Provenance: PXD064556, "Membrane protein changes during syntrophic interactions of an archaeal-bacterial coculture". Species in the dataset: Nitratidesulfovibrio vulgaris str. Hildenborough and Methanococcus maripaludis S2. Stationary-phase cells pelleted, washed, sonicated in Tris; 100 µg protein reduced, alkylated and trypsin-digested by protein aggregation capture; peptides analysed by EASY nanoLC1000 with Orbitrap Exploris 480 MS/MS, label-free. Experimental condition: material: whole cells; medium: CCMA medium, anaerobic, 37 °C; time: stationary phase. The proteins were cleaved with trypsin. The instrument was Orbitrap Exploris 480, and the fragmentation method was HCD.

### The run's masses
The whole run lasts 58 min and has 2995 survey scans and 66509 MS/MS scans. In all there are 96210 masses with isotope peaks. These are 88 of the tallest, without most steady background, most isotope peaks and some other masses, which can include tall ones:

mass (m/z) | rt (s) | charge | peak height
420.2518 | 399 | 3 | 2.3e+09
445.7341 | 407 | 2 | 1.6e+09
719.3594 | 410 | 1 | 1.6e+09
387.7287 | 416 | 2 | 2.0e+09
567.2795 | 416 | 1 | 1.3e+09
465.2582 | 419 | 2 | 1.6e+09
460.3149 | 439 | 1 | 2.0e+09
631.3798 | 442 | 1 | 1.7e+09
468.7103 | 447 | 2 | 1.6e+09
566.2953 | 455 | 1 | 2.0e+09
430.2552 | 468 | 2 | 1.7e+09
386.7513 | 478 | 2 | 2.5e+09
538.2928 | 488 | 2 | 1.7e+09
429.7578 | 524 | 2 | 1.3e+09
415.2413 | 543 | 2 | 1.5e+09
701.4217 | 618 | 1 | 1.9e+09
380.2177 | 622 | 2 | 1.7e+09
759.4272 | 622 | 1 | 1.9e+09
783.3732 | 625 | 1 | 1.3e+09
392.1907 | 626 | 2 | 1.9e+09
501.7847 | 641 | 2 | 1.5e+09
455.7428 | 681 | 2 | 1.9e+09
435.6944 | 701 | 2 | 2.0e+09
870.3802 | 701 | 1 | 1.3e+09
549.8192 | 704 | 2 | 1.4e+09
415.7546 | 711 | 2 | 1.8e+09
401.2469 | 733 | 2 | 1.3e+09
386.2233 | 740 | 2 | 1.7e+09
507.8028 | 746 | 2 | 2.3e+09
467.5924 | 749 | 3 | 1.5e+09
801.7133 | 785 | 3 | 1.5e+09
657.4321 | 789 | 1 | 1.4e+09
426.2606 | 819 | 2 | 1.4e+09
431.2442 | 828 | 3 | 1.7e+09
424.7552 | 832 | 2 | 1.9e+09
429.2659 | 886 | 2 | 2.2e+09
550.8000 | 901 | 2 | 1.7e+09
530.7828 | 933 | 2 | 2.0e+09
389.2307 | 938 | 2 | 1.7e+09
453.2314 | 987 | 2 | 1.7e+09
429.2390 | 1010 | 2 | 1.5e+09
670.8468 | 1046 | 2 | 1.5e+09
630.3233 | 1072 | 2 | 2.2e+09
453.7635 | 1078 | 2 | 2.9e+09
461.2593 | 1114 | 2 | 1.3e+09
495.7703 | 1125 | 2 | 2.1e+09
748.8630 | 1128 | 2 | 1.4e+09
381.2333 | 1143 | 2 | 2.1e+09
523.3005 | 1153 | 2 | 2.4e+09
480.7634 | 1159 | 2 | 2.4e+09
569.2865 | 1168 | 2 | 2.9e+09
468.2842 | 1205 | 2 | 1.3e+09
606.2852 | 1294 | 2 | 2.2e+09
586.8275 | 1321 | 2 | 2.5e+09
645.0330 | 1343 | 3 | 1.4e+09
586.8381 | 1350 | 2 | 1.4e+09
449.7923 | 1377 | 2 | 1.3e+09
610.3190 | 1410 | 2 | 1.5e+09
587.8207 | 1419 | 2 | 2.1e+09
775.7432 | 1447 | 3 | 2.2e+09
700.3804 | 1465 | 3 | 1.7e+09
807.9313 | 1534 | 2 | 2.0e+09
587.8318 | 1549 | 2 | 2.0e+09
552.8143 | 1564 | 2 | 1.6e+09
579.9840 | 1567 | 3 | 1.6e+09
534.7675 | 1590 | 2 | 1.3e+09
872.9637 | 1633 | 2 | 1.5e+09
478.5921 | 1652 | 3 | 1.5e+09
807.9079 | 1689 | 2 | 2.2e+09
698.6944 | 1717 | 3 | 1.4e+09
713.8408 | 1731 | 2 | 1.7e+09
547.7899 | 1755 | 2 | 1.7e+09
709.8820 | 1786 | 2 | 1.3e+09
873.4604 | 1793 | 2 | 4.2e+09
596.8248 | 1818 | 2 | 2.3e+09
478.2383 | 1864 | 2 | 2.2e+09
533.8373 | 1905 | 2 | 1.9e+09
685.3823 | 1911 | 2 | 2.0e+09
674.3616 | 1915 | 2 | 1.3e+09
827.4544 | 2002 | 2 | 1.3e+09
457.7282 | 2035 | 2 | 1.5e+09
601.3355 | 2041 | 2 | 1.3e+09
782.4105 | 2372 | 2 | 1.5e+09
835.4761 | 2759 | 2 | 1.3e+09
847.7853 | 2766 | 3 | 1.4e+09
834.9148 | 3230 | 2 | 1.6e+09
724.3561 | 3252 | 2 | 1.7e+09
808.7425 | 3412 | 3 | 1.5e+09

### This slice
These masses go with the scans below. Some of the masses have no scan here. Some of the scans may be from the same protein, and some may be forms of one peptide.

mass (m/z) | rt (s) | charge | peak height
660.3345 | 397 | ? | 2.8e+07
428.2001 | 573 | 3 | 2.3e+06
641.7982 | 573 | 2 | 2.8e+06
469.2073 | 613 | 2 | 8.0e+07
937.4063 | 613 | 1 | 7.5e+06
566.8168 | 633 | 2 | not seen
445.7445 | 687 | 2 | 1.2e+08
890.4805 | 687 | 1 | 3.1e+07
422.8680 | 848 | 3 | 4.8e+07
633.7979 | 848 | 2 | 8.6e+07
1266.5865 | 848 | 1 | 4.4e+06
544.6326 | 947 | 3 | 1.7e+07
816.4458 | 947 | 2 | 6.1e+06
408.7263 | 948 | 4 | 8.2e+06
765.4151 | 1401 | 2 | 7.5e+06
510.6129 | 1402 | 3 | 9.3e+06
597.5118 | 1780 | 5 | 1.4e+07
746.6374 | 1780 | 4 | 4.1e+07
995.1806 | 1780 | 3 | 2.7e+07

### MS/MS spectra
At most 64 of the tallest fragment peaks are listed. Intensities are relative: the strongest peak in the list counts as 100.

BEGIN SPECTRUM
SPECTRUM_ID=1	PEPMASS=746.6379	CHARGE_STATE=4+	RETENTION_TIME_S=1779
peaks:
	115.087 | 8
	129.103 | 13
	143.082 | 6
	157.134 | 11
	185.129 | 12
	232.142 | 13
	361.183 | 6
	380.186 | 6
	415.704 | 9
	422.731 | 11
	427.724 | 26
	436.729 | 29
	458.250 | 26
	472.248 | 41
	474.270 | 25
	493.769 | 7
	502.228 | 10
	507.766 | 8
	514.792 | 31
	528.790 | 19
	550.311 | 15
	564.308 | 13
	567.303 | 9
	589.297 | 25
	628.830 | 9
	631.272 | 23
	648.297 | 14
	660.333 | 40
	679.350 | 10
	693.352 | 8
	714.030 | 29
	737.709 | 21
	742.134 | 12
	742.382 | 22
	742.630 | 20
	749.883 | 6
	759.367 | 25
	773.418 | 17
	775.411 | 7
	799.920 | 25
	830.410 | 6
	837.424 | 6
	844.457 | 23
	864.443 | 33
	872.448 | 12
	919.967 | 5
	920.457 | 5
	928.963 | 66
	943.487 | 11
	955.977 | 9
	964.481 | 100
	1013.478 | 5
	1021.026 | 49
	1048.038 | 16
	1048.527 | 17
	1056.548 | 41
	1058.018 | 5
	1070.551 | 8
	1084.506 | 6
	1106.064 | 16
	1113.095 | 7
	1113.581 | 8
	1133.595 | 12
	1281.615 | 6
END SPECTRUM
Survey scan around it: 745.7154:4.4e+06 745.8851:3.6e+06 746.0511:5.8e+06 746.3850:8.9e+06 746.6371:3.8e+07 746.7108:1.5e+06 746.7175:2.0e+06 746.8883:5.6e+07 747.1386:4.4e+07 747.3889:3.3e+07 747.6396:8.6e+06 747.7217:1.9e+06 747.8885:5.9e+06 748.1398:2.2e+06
Peak annotations: 232.142 y2 | 361.183 y3 | 474.270 y4 | 589.297 y5 | 660.333 y6 | 773.418 y7 | 844.457 y8 | 422.731 y8++ | 679.350 y12++ | 799.920 y14++ | 864.443 y15++ | 928.963 y16++ | 964.481 y17++ | 1021.026 y18++ | 1113.095 y20++ | 502.228 b4 | 631.272 b5 | 759.367 b6 | 380.186 b6++ | 872.448 b7 | 436.729 b7++ | 943.487 b8 | 472.248 b8++ | 528.790 b9++ | 564.308 b10++ | 628.830 b11++ | 693.352 b12++ | 714.030 b18+++ | 1106.064 b19++ | 737.709 b19+++ | 837.424 b22+++ | 920.457 y16-NH3++ | 955.977 y17-NH3++ | 1048.038 y19-NH3++ | 427.724 b7-H2O++ | 742.134 p-H2O++++ | 157.134 LA-CO internal | 185.129 LA internal | 742.382 p-H2O++++ 13C | 742.630 p-H2O++++ 13C2
Best candidate: SREEEKLALAEELQRQNDALADIEGR (0.99)

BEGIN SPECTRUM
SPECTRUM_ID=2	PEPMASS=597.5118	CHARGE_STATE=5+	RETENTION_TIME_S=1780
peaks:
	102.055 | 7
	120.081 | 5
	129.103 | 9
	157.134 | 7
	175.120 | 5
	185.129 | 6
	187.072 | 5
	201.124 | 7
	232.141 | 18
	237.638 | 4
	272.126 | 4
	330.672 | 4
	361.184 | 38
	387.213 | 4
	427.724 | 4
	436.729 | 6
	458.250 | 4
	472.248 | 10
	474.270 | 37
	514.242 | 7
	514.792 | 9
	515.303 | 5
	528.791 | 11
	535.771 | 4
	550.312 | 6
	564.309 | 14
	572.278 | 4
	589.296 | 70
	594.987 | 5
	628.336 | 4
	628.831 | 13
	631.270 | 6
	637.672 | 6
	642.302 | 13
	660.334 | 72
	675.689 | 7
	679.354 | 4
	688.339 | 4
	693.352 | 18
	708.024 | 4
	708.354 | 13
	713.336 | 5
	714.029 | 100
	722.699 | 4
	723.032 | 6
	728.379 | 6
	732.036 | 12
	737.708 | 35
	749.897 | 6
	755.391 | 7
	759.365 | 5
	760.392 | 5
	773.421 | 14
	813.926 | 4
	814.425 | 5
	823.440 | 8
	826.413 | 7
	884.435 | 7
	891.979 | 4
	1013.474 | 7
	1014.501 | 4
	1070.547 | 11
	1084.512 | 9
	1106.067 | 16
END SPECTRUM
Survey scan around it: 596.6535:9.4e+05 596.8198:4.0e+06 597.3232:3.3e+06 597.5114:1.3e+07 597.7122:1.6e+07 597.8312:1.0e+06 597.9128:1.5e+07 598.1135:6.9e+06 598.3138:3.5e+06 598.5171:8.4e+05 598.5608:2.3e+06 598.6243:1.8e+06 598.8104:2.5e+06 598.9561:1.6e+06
The same neutral mass as scan 1, at another charge and at about the same time. The peaks in common include that scan's b19+++, y2, y3, y4, y5, y6, y7 and y12++.
Peak annotations: 175.120 y1 | 232.141 y2 | 361.184 y3 | 474.270 y4 | 237.638 y4++ | 589.296 y5 | 660.334 y6 | 330.672 y6++ | 773.421 y7 | 387.213 y7++ | 679.354 y12++ | 631.270 b5 | 759.365 b6 | 436.729 b7++ | 472.248 b8++ | 528.791 b9++ | 564.309 b10++ | 628.831 b11++ | 693.352 b12++ | 749.897 b13++ | 813.926 b14++ | 891.979 b15++ | 594.987 b15+++ | 637.672 b16+++ | 675.689 b17+++ | 1070.547 b18++ | 714.029 b18+++ | 1106.067 b19++ | 737.708 b19+++ | 427.724 b7-H2O++ | 157.134 LA-CO internal | 185.129 LA internal | 187.072 DA internal | 514.242 RQND internal | 102.055 Imm-E | 814.425 b14++ 13C
Best candidate: SREEEKLALAEELQRQNDALADIEGR (0.99)

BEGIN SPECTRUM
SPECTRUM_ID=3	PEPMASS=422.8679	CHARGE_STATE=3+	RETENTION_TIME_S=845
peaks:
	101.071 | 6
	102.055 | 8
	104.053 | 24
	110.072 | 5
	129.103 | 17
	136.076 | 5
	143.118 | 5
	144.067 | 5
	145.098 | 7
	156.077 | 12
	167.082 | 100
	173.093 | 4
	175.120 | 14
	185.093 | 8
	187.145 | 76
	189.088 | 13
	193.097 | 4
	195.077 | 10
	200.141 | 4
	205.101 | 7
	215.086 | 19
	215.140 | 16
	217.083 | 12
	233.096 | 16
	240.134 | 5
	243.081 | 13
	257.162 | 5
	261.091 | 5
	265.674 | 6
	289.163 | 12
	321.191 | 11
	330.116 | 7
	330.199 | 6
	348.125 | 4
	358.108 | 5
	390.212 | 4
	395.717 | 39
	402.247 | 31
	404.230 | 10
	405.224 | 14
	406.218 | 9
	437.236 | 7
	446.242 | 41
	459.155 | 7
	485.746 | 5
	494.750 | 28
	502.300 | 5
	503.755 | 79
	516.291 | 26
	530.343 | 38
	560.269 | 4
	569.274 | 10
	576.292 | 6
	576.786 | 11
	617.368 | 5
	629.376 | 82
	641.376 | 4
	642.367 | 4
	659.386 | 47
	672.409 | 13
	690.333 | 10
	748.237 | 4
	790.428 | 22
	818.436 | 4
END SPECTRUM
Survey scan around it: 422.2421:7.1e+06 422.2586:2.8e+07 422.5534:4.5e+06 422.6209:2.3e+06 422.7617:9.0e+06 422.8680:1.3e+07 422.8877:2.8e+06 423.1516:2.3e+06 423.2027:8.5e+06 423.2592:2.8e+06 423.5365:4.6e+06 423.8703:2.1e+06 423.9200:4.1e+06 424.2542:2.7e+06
Peak annotations: 175.120 y1 | 289.163 y2 | 402.247 y3 | 530.343 y4 | 265.674 y4++ | 659.386 y5 | 330.199 y5++ | 790.428 y6 | 395.717 y6++ | 446.242 y7++ | 503.755 y8++ | 569.274 y9++ | 261.091 b2 | 257.162 y4-NH3++ | 641.376 y5-H2O | 321.191 y5-H2O++ | 437.236 y7-H2O++ | 494.750 y8-H2O++ | 560.269 y9-H2O++ | 243.081 b2-H2O | 358.108 b3-H2O | 459.155 b4-H2O | 102.055 a1 | 233.096 a2 | 348.125 a3 | 189.088 DT-CO internal | 217.083 DT internal | 104.053 Imm-M
Best candidate: EMDTMEKLNR (0.99)

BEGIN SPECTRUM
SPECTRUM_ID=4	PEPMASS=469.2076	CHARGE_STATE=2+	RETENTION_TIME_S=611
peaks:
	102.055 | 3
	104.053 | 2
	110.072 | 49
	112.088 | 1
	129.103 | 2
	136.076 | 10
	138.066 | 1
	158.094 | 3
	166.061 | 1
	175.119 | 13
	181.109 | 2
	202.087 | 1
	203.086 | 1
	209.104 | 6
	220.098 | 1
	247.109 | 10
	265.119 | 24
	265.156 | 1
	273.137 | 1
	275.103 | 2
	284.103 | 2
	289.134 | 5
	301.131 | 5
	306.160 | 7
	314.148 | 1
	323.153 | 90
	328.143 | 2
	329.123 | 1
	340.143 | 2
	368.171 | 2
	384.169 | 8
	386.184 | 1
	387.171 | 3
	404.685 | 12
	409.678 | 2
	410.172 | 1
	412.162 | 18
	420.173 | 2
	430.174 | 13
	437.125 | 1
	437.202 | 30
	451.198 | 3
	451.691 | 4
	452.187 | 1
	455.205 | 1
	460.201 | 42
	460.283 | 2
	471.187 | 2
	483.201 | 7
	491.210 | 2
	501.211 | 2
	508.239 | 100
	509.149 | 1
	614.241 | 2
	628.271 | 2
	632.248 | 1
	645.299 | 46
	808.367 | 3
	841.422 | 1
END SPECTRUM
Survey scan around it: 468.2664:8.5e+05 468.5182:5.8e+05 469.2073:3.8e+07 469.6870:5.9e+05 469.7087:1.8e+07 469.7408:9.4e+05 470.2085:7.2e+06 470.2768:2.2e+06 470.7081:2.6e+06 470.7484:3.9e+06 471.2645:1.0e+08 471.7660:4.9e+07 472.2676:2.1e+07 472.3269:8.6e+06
Peak annotations: 175.119 y1 | 306.160 y2 | 437.202 y3 | 508.239 y4 | 645.299 y5 | 323.153 y5++ | 808.367 y6 | 404.685 y6++ | 430.174 b3 | 501.211 b4 | 632.248 b5 | 158.094 y1-NH3 | 289.134 y2-NH3 | 420.173 y3-NH3 | 491.210 y4-NH3 | 628.271 y5-NH3 | 275.103 b2-H2O | 412.162 b3-H2O | 483.201 b4-H2O | 614.241 b5-H2O | 102.055 a1 | 265.119 a2 | 460.201 p-H2O++ | 181.109 HA-CO internal | 203.086 AM internal | 209.104 HA internal | 273.137 YH-CO internal | 301.131 YH internal | 340.143 HAM internal | 471.187 HAMM internal | 104.053 Imm-M | 110.072 Imm-H | 112.088 Imm-R-NH3 | 136.076 Imm-Y
Best candidate: EYHAMMR (0.99)

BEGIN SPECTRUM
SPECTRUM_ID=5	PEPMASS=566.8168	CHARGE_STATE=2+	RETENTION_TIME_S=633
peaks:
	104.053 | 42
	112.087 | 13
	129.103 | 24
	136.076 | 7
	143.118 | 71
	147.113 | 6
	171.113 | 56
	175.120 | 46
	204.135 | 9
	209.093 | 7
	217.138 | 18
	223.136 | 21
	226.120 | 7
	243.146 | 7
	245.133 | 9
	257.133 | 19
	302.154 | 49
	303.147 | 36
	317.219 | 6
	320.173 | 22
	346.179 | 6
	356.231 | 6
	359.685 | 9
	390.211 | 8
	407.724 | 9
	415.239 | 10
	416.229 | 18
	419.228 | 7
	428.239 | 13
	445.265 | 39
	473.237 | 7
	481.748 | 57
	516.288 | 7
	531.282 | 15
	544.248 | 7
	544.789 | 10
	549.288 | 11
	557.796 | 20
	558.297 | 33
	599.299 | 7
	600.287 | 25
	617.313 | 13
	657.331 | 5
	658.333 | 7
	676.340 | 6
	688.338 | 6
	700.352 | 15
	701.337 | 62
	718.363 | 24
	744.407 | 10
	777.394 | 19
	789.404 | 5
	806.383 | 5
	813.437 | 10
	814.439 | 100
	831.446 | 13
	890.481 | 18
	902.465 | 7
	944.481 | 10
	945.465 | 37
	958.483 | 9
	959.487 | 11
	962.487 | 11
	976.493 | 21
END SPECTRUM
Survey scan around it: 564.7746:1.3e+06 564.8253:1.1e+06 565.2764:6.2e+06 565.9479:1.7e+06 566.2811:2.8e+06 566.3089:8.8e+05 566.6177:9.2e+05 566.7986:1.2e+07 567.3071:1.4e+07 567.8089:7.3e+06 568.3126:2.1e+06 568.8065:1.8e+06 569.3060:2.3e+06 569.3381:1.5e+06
Peak annotations: 147.113 y1 | 419.228 y4 | 777.394 y7 | 890.481 y8 | 243.146 b2 | 356.231 b3 | 129.103 y1-H2O | 226.120 b2-NH3 | 558.297 p-NH3++ | 104.053 Imm-M
Best candidate: NKLMQVGNTK (0.90)

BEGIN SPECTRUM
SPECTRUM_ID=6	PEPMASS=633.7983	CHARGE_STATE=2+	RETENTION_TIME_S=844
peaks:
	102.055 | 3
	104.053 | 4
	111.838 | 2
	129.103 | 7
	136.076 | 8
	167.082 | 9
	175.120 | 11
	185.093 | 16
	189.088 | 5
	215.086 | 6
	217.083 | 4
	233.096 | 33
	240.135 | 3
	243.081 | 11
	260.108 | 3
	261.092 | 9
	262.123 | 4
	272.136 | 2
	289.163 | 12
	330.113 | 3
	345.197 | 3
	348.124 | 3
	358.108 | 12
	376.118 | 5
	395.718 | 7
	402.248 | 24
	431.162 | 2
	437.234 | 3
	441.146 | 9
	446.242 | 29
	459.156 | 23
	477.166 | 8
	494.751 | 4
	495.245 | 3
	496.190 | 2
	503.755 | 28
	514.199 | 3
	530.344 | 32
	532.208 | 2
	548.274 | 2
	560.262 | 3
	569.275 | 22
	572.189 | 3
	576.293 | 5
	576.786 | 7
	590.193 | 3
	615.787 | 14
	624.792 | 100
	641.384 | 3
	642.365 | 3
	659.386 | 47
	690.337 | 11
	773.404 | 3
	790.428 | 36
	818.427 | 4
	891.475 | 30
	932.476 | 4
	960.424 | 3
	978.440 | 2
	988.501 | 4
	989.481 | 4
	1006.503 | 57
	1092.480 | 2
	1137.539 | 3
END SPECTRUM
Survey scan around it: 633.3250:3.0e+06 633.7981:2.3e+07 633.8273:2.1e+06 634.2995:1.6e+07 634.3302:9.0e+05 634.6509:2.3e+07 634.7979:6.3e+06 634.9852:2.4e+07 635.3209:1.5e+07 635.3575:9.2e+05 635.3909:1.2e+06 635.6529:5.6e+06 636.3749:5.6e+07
The same neutral mass as scan 3, in a different charge state and at about the same time. Shared peaks include that scan's y3, y4, y5, y6, y6++, y7++, y8++ and y9++.
Peak annotations: 175.120 y1 | 289.163 y2 | 402.248 y3 | 530.344 y4 | 659.386 y5 | 790.428 y6 | 395.718 y6++ | 891.475 y7 | 446.242 y7++ | 1006.503 y8 | 503.755 y8++ | 1137.539 y9 | 569.275 y9++ | 261.092 b2 | 376.118 b3 | 477.166 b4 | 978.440 b8 | 1092.480 b9 | 272.136 y2-NH3 | 642.365 y5-NH3 | 773.404 y6-NH3 | 437.234 y7-H2O++ | 988.501 y8-H2O | 989.481 y8-NH3 | 494.751 y8-H2O++ | 495.245 y8-NH3++ | 243.081 b2-H2O | 358.108 b3-H2O | 459.156 b4-H2O | 590.193 b5-H2O | 960.424 b8-H2O | 102.055 a1 | 233.096 a2 | 348.124 a3 | 624.792 p-H2O++ | 189.088 DT-CO internal | 217.083 DT internal | 104.053 Imm-M
Best candidate: EMDTMEKLNR (0.99)

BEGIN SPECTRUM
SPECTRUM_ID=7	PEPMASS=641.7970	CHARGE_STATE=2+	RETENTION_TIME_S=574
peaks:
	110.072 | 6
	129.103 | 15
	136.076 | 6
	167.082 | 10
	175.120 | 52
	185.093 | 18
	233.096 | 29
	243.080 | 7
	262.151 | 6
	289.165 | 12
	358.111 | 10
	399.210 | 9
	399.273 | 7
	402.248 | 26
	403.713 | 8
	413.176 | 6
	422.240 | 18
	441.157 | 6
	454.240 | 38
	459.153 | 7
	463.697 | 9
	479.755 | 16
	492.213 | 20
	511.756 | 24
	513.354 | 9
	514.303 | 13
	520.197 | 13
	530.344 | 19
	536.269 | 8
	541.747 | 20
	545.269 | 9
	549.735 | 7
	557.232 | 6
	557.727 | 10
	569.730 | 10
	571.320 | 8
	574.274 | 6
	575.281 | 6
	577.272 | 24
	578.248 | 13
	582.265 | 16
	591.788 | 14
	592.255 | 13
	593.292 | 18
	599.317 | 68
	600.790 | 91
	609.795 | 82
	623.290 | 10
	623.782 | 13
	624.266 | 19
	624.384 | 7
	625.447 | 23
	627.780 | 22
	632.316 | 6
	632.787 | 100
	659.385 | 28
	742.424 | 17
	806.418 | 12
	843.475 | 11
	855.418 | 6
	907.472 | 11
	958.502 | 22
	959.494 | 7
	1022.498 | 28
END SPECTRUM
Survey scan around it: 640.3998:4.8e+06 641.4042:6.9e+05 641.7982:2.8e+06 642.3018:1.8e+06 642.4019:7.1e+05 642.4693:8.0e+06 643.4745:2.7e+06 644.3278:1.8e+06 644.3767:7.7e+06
Against scan 6, this peptide measures about 16.00 Da heavier. The peaks in common include scan 6's y1, y2, y3, y4 and y5. Shifted by that mass, divided by the ion's charge: scan 6's y6 to 806.418, y6++ to 403.713, y7 to 907.472, y7++ to 454.240, y8 to 1022.498.
Peak annotations: 175.120 y1 | 289.165 y2 | 402.248 y3 | 530.344 y4 | 659.385 y5 | 806.418 y6 | 403.713 y6++ | 907.472 y7 | 454.240 y7++ | 1022.498 y8 | 511.756 y8++ | 577.272 y9++ | 742.424 y6-CH4SO | 843.475 y7-CH4SO | 422.240 y7-CH4SO++ | 958.502 y8-CH4SO | 479.755 y8-CH4SO++ | 243.080 b2-H2O | 358.111 b3-H2O | 459.153 b4-H2O | 233.096 a2 | 609.795 p-CH4SO++ | 632.787 p-H2O++
Best candidate: EMDTM(ox)EKLNR (0.99)

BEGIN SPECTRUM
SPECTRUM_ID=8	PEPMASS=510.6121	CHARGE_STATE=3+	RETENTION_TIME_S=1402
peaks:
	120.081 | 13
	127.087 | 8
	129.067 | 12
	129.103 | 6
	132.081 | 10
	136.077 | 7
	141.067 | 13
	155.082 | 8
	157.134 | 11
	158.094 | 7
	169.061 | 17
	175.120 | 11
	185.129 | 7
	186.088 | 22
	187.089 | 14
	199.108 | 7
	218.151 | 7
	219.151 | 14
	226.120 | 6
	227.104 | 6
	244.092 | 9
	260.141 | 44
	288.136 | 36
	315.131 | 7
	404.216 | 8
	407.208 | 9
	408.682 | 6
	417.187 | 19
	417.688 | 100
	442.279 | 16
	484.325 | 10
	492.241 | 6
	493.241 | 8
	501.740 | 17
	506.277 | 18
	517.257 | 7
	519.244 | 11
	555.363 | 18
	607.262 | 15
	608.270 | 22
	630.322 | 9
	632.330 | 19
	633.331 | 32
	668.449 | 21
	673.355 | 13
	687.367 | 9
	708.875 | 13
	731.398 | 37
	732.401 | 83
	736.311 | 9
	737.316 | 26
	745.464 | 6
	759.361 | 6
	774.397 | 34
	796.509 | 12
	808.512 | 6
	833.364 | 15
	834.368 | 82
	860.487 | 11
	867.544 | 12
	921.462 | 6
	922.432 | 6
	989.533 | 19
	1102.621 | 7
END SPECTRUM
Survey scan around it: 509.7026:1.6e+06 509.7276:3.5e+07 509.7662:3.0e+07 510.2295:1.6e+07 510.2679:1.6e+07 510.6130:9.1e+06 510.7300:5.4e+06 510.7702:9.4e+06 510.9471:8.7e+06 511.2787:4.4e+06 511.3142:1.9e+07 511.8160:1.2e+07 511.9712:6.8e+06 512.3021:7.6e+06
Peak annotations: 745.464 y6 | 860.487 y7 | 989.533 y8 | 1102.621 y9 | 673.355 y11++ | 708.875 y12++ | 185.129 b2 | 129.103 y1-H2O | 157.134 a2
Best candidate: IANEIEDDTLRIK (0.90)
Another precursor seems to contribute: GPAQIIPAVR (2+), giving 155.082 b2 | 175.120 y1 | 226.120 b3 | 442.279 y4 | 555.363 y5 | 668.449 y6 | 796.509 y7 | 867.544 y8

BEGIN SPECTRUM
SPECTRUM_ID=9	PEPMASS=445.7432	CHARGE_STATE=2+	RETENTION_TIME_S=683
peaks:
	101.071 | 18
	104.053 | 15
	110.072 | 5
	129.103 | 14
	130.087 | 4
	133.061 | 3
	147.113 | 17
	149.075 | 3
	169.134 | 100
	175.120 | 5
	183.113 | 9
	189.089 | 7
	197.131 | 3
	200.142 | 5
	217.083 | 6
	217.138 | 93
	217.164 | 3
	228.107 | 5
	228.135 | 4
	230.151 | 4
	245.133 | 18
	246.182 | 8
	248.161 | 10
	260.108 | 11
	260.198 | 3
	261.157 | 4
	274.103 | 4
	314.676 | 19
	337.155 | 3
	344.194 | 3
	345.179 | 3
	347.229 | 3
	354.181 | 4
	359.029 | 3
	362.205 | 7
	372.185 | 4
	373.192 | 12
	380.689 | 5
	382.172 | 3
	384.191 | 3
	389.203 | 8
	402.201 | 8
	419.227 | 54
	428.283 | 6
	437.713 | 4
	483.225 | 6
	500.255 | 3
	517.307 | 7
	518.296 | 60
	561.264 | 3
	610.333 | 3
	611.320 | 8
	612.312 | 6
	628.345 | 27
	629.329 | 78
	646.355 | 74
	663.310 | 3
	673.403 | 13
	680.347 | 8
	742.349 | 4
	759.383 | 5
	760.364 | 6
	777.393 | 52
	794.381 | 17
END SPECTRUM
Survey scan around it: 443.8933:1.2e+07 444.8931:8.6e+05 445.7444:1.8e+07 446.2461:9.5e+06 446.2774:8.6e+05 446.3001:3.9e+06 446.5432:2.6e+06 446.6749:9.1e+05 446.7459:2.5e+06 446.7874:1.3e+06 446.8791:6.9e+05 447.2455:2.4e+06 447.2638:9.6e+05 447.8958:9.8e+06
Against scan 5, this peptide measures about 242.15 Da lighter. Shared peaks include that scan's y1, y4 and y7.
Peak annotations: 147.113 y1 | 248.161 y2 | 362.205 y3 | 419.227 y4 | 518.296 y5 | 646.355 y6 | 777.393 y7 | 389.203 y7++ | 245.133 b2 | 373.192 b3 | 129.103 y1-H2O | 130.087 y1-NH3 | 230.151 y2-H2O | 344.194 y3-H2O | 345.179 y3-NH3 | 402.201 y4-NH3 | 628.345 y6-H2O | 629.329 y6-NH3 | 314.676 y6-H2O++ | 759.383 y7-H2O | 760.364 y7-NH3 | 380.689 y7-NH3++ | 217.138 a2 | 200.142 QV-CO internal | 228.135 QV internal | 260.108 MQ internal | 101.071 Imm-Q | 104.053 Imm-M
Best candidate: LMQVGNTK (0.99)

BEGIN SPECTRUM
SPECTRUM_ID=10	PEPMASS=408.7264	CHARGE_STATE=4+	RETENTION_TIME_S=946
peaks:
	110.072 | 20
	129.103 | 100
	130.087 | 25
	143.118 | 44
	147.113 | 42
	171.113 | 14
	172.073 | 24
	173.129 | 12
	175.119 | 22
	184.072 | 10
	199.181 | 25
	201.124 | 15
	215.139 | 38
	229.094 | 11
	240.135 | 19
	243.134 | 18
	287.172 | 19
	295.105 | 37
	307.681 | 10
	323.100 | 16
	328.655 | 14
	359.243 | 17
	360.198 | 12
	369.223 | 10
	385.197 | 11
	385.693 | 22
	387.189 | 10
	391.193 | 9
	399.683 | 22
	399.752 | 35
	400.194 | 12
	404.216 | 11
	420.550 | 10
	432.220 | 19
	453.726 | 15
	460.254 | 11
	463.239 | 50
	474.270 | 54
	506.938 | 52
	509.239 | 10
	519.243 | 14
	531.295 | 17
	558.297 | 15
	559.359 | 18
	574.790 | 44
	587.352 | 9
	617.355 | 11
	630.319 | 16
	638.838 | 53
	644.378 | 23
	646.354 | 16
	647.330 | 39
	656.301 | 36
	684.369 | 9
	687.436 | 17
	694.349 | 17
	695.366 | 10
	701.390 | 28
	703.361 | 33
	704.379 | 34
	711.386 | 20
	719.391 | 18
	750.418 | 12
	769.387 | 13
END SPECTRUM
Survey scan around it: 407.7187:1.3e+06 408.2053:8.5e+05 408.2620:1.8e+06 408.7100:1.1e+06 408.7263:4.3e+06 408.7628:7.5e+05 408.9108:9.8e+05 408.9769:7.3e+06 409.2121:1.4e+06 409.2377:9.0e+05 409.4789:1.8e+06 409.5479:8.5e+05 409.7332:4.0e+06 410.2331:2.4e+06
Peak annotations: 147.113 y1 | 404.216 y3 | 519.243 y4 | 656.301 y5 | 328.655 y5++ | 769.387 y6 | 385.197 y6++ | 453.726 y7++ | 574.790 y9++ | 638.838 y10++ | 703.361 y11++ | 506.938 y12+++ | 129.103 y1-H2O | 130.087 y1-NH3 | 387.189 y3-NH3 | 509.239 y8-H2O++ | 630.319 y10-NH3++ | 694.349 y11-H2O++ | 199.181 a2 | 110.072 Imm-H
Best candidate: ILEKLEHLHDQEK (0.99)

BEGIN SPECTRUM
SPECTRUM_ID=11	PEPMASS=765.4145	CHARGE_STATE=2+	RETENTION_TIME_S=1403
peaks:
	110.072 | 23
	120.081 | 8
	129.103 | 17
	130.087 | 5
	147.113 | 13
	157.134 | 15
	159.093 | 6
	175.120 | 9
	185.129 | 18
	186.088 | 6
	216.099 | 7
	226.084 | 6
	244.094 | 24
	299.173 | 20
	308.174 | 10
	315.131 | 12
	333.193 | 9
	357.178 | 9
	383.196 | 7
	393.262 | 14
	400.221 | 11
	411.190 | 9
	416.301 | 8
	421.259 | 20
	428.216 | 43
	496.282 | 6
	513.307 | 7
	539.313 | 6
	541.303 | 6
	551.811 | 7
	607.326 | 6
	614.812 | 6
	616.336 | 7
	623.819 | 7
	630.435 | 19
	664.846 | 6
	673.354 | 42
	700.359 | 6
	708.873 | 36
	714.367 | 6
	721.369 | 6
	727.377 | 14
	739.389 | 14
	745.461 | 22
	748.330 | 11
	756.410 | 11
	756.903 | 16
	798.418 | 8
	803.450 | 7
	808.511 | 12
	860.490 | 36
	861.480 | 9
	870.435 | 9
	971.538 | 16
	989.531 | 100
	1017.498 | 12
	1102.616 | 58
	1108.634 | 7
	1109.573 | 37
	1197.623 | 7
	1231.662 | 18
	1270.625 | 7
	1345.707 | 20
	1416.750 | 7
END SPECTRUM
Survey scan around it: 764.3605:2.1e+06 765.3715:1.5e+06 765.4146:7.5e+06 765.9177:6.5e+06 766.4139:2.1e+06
Same neutral mass as scan 8, at another charge and at about the same time. The peaks in common include scan 8's b2, y6, y7, y8, y9, y11++ and y12++.
Peak annotations: 147.113 y1 | 416.301 y3 | 630.435 y5 | 745.461 y6 | 860.490 y7 | 989.531 y8 | 1102.616 y9 | 551.811 y9++ | 1231.662 y10 | 616.336 y10++ | 1345.707 y11 | 673.354 y11++ | 1416.750 y12 | 708.873 y12++ | 185.129 b2 | 299.173 b3 | 428.216 b4 | 541.303 b5 | 1270.625 b11 | 129.103 y1-H2O | 130.087 y1-NH3 | 607.326 y10-H2O++ | 664.846 y11-NH3++ | 700.359 y12-NH3++ | 411.190 b4-NH3 | 157.134 a2 | 400.221 a4 | 513.307 a5 | 756.410 p-H2O++ | 756.903 p-NH3++ | 186.088 AN internal | 216.099 NE-CO internal | 226.084 NE-H2O internal | 244.094 NE internal | 315.131 ANE internal | 357.178 NEI internal
Best candidate: IANEIEDDTLRIK (0.99)
Another precursor seems to contribute: AVLHPVDAPPAEWK (2+), giving 333.193 y2 | 421.259 b4 | 727.377 y6 | 798.418 y7 | 803.450 b8 | 1109.573 y10

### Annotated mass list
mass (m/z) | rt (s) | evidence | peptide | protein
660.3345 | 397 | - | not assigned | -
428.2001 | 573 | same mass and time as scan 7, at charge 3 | EMDTM(ox)EKLNR | Uncharacterized protein (Q72C29)
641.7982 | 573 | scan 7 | EMDTM(ox)EKLNR | Uncharacterized protein (Q72C29)
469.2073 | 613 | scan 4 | EYHAMMR | Uncharacterized protein (Q72C29)
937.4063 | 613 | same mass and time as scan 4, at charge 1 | EYHAMMR | Uncharacterized protein (Q72C29)
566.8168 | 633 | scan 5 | NKLMQVGNTK | Uncharacterized protein (Q72C29)
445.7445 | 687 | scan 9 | LMQVGNTK | Uncharacterized protein (Q72C29)
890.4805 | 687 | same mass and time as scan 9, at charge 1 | LMQVGNTK | Uncharacterized protein (Q72C29)
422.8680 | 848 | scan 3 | EMDTMEKLNR | Uncharacterized protein (Q72C29)
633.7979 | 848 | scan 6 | EMDTMEKLNR | Uncharacterized protein (Q72C29)
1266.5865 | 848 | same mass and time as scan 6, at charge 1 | EMDTMEKLNR | Uncharacterized protein (Q72C29)
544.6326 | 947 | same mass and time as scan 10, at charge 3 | ILEKLEHLHDQEK | Uncharacterized protein (Q72C29)
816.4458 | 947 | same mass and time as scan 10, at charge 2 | ILEKLEHLHDQEK | Uncharacterized protein (Q72C29)
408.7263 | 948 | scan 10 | ILEKLEHLHDQEK | Uncharacterized protein (Q72C29)
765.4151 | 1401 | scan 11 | IANEIEDDTLRIK | Uncharacterized protein (Q72C29)
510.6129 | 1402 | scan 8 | IANEIEDDTLRIK | Uncharacterized protein (Q72C29)
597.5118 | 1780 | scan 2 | SREEEKLALAEELQRQNDALADIEGR | Uncharacterized protein (Q72C29)
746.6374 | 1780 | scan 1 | SREEEKLALAEELQRQNDALADIEGR | Uncharacterized protein (Q72C29)
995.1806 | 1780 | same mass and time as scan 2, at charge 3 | SREEEKLALAEELQRQNDALADIEGR | Uncharacterized protein (Q72C29)

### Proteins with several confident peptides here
- Scans 1, 2, 3, 4, 5, 6, 7, 8, 9, 10 and 11: 7 peptides of Uncharacterized protein (DVU_1455, Q72C29, Nitratidesulfovibrio vulgaris). These scans cover residues 52-64, 66-78 and 82-134 of its 247 residues.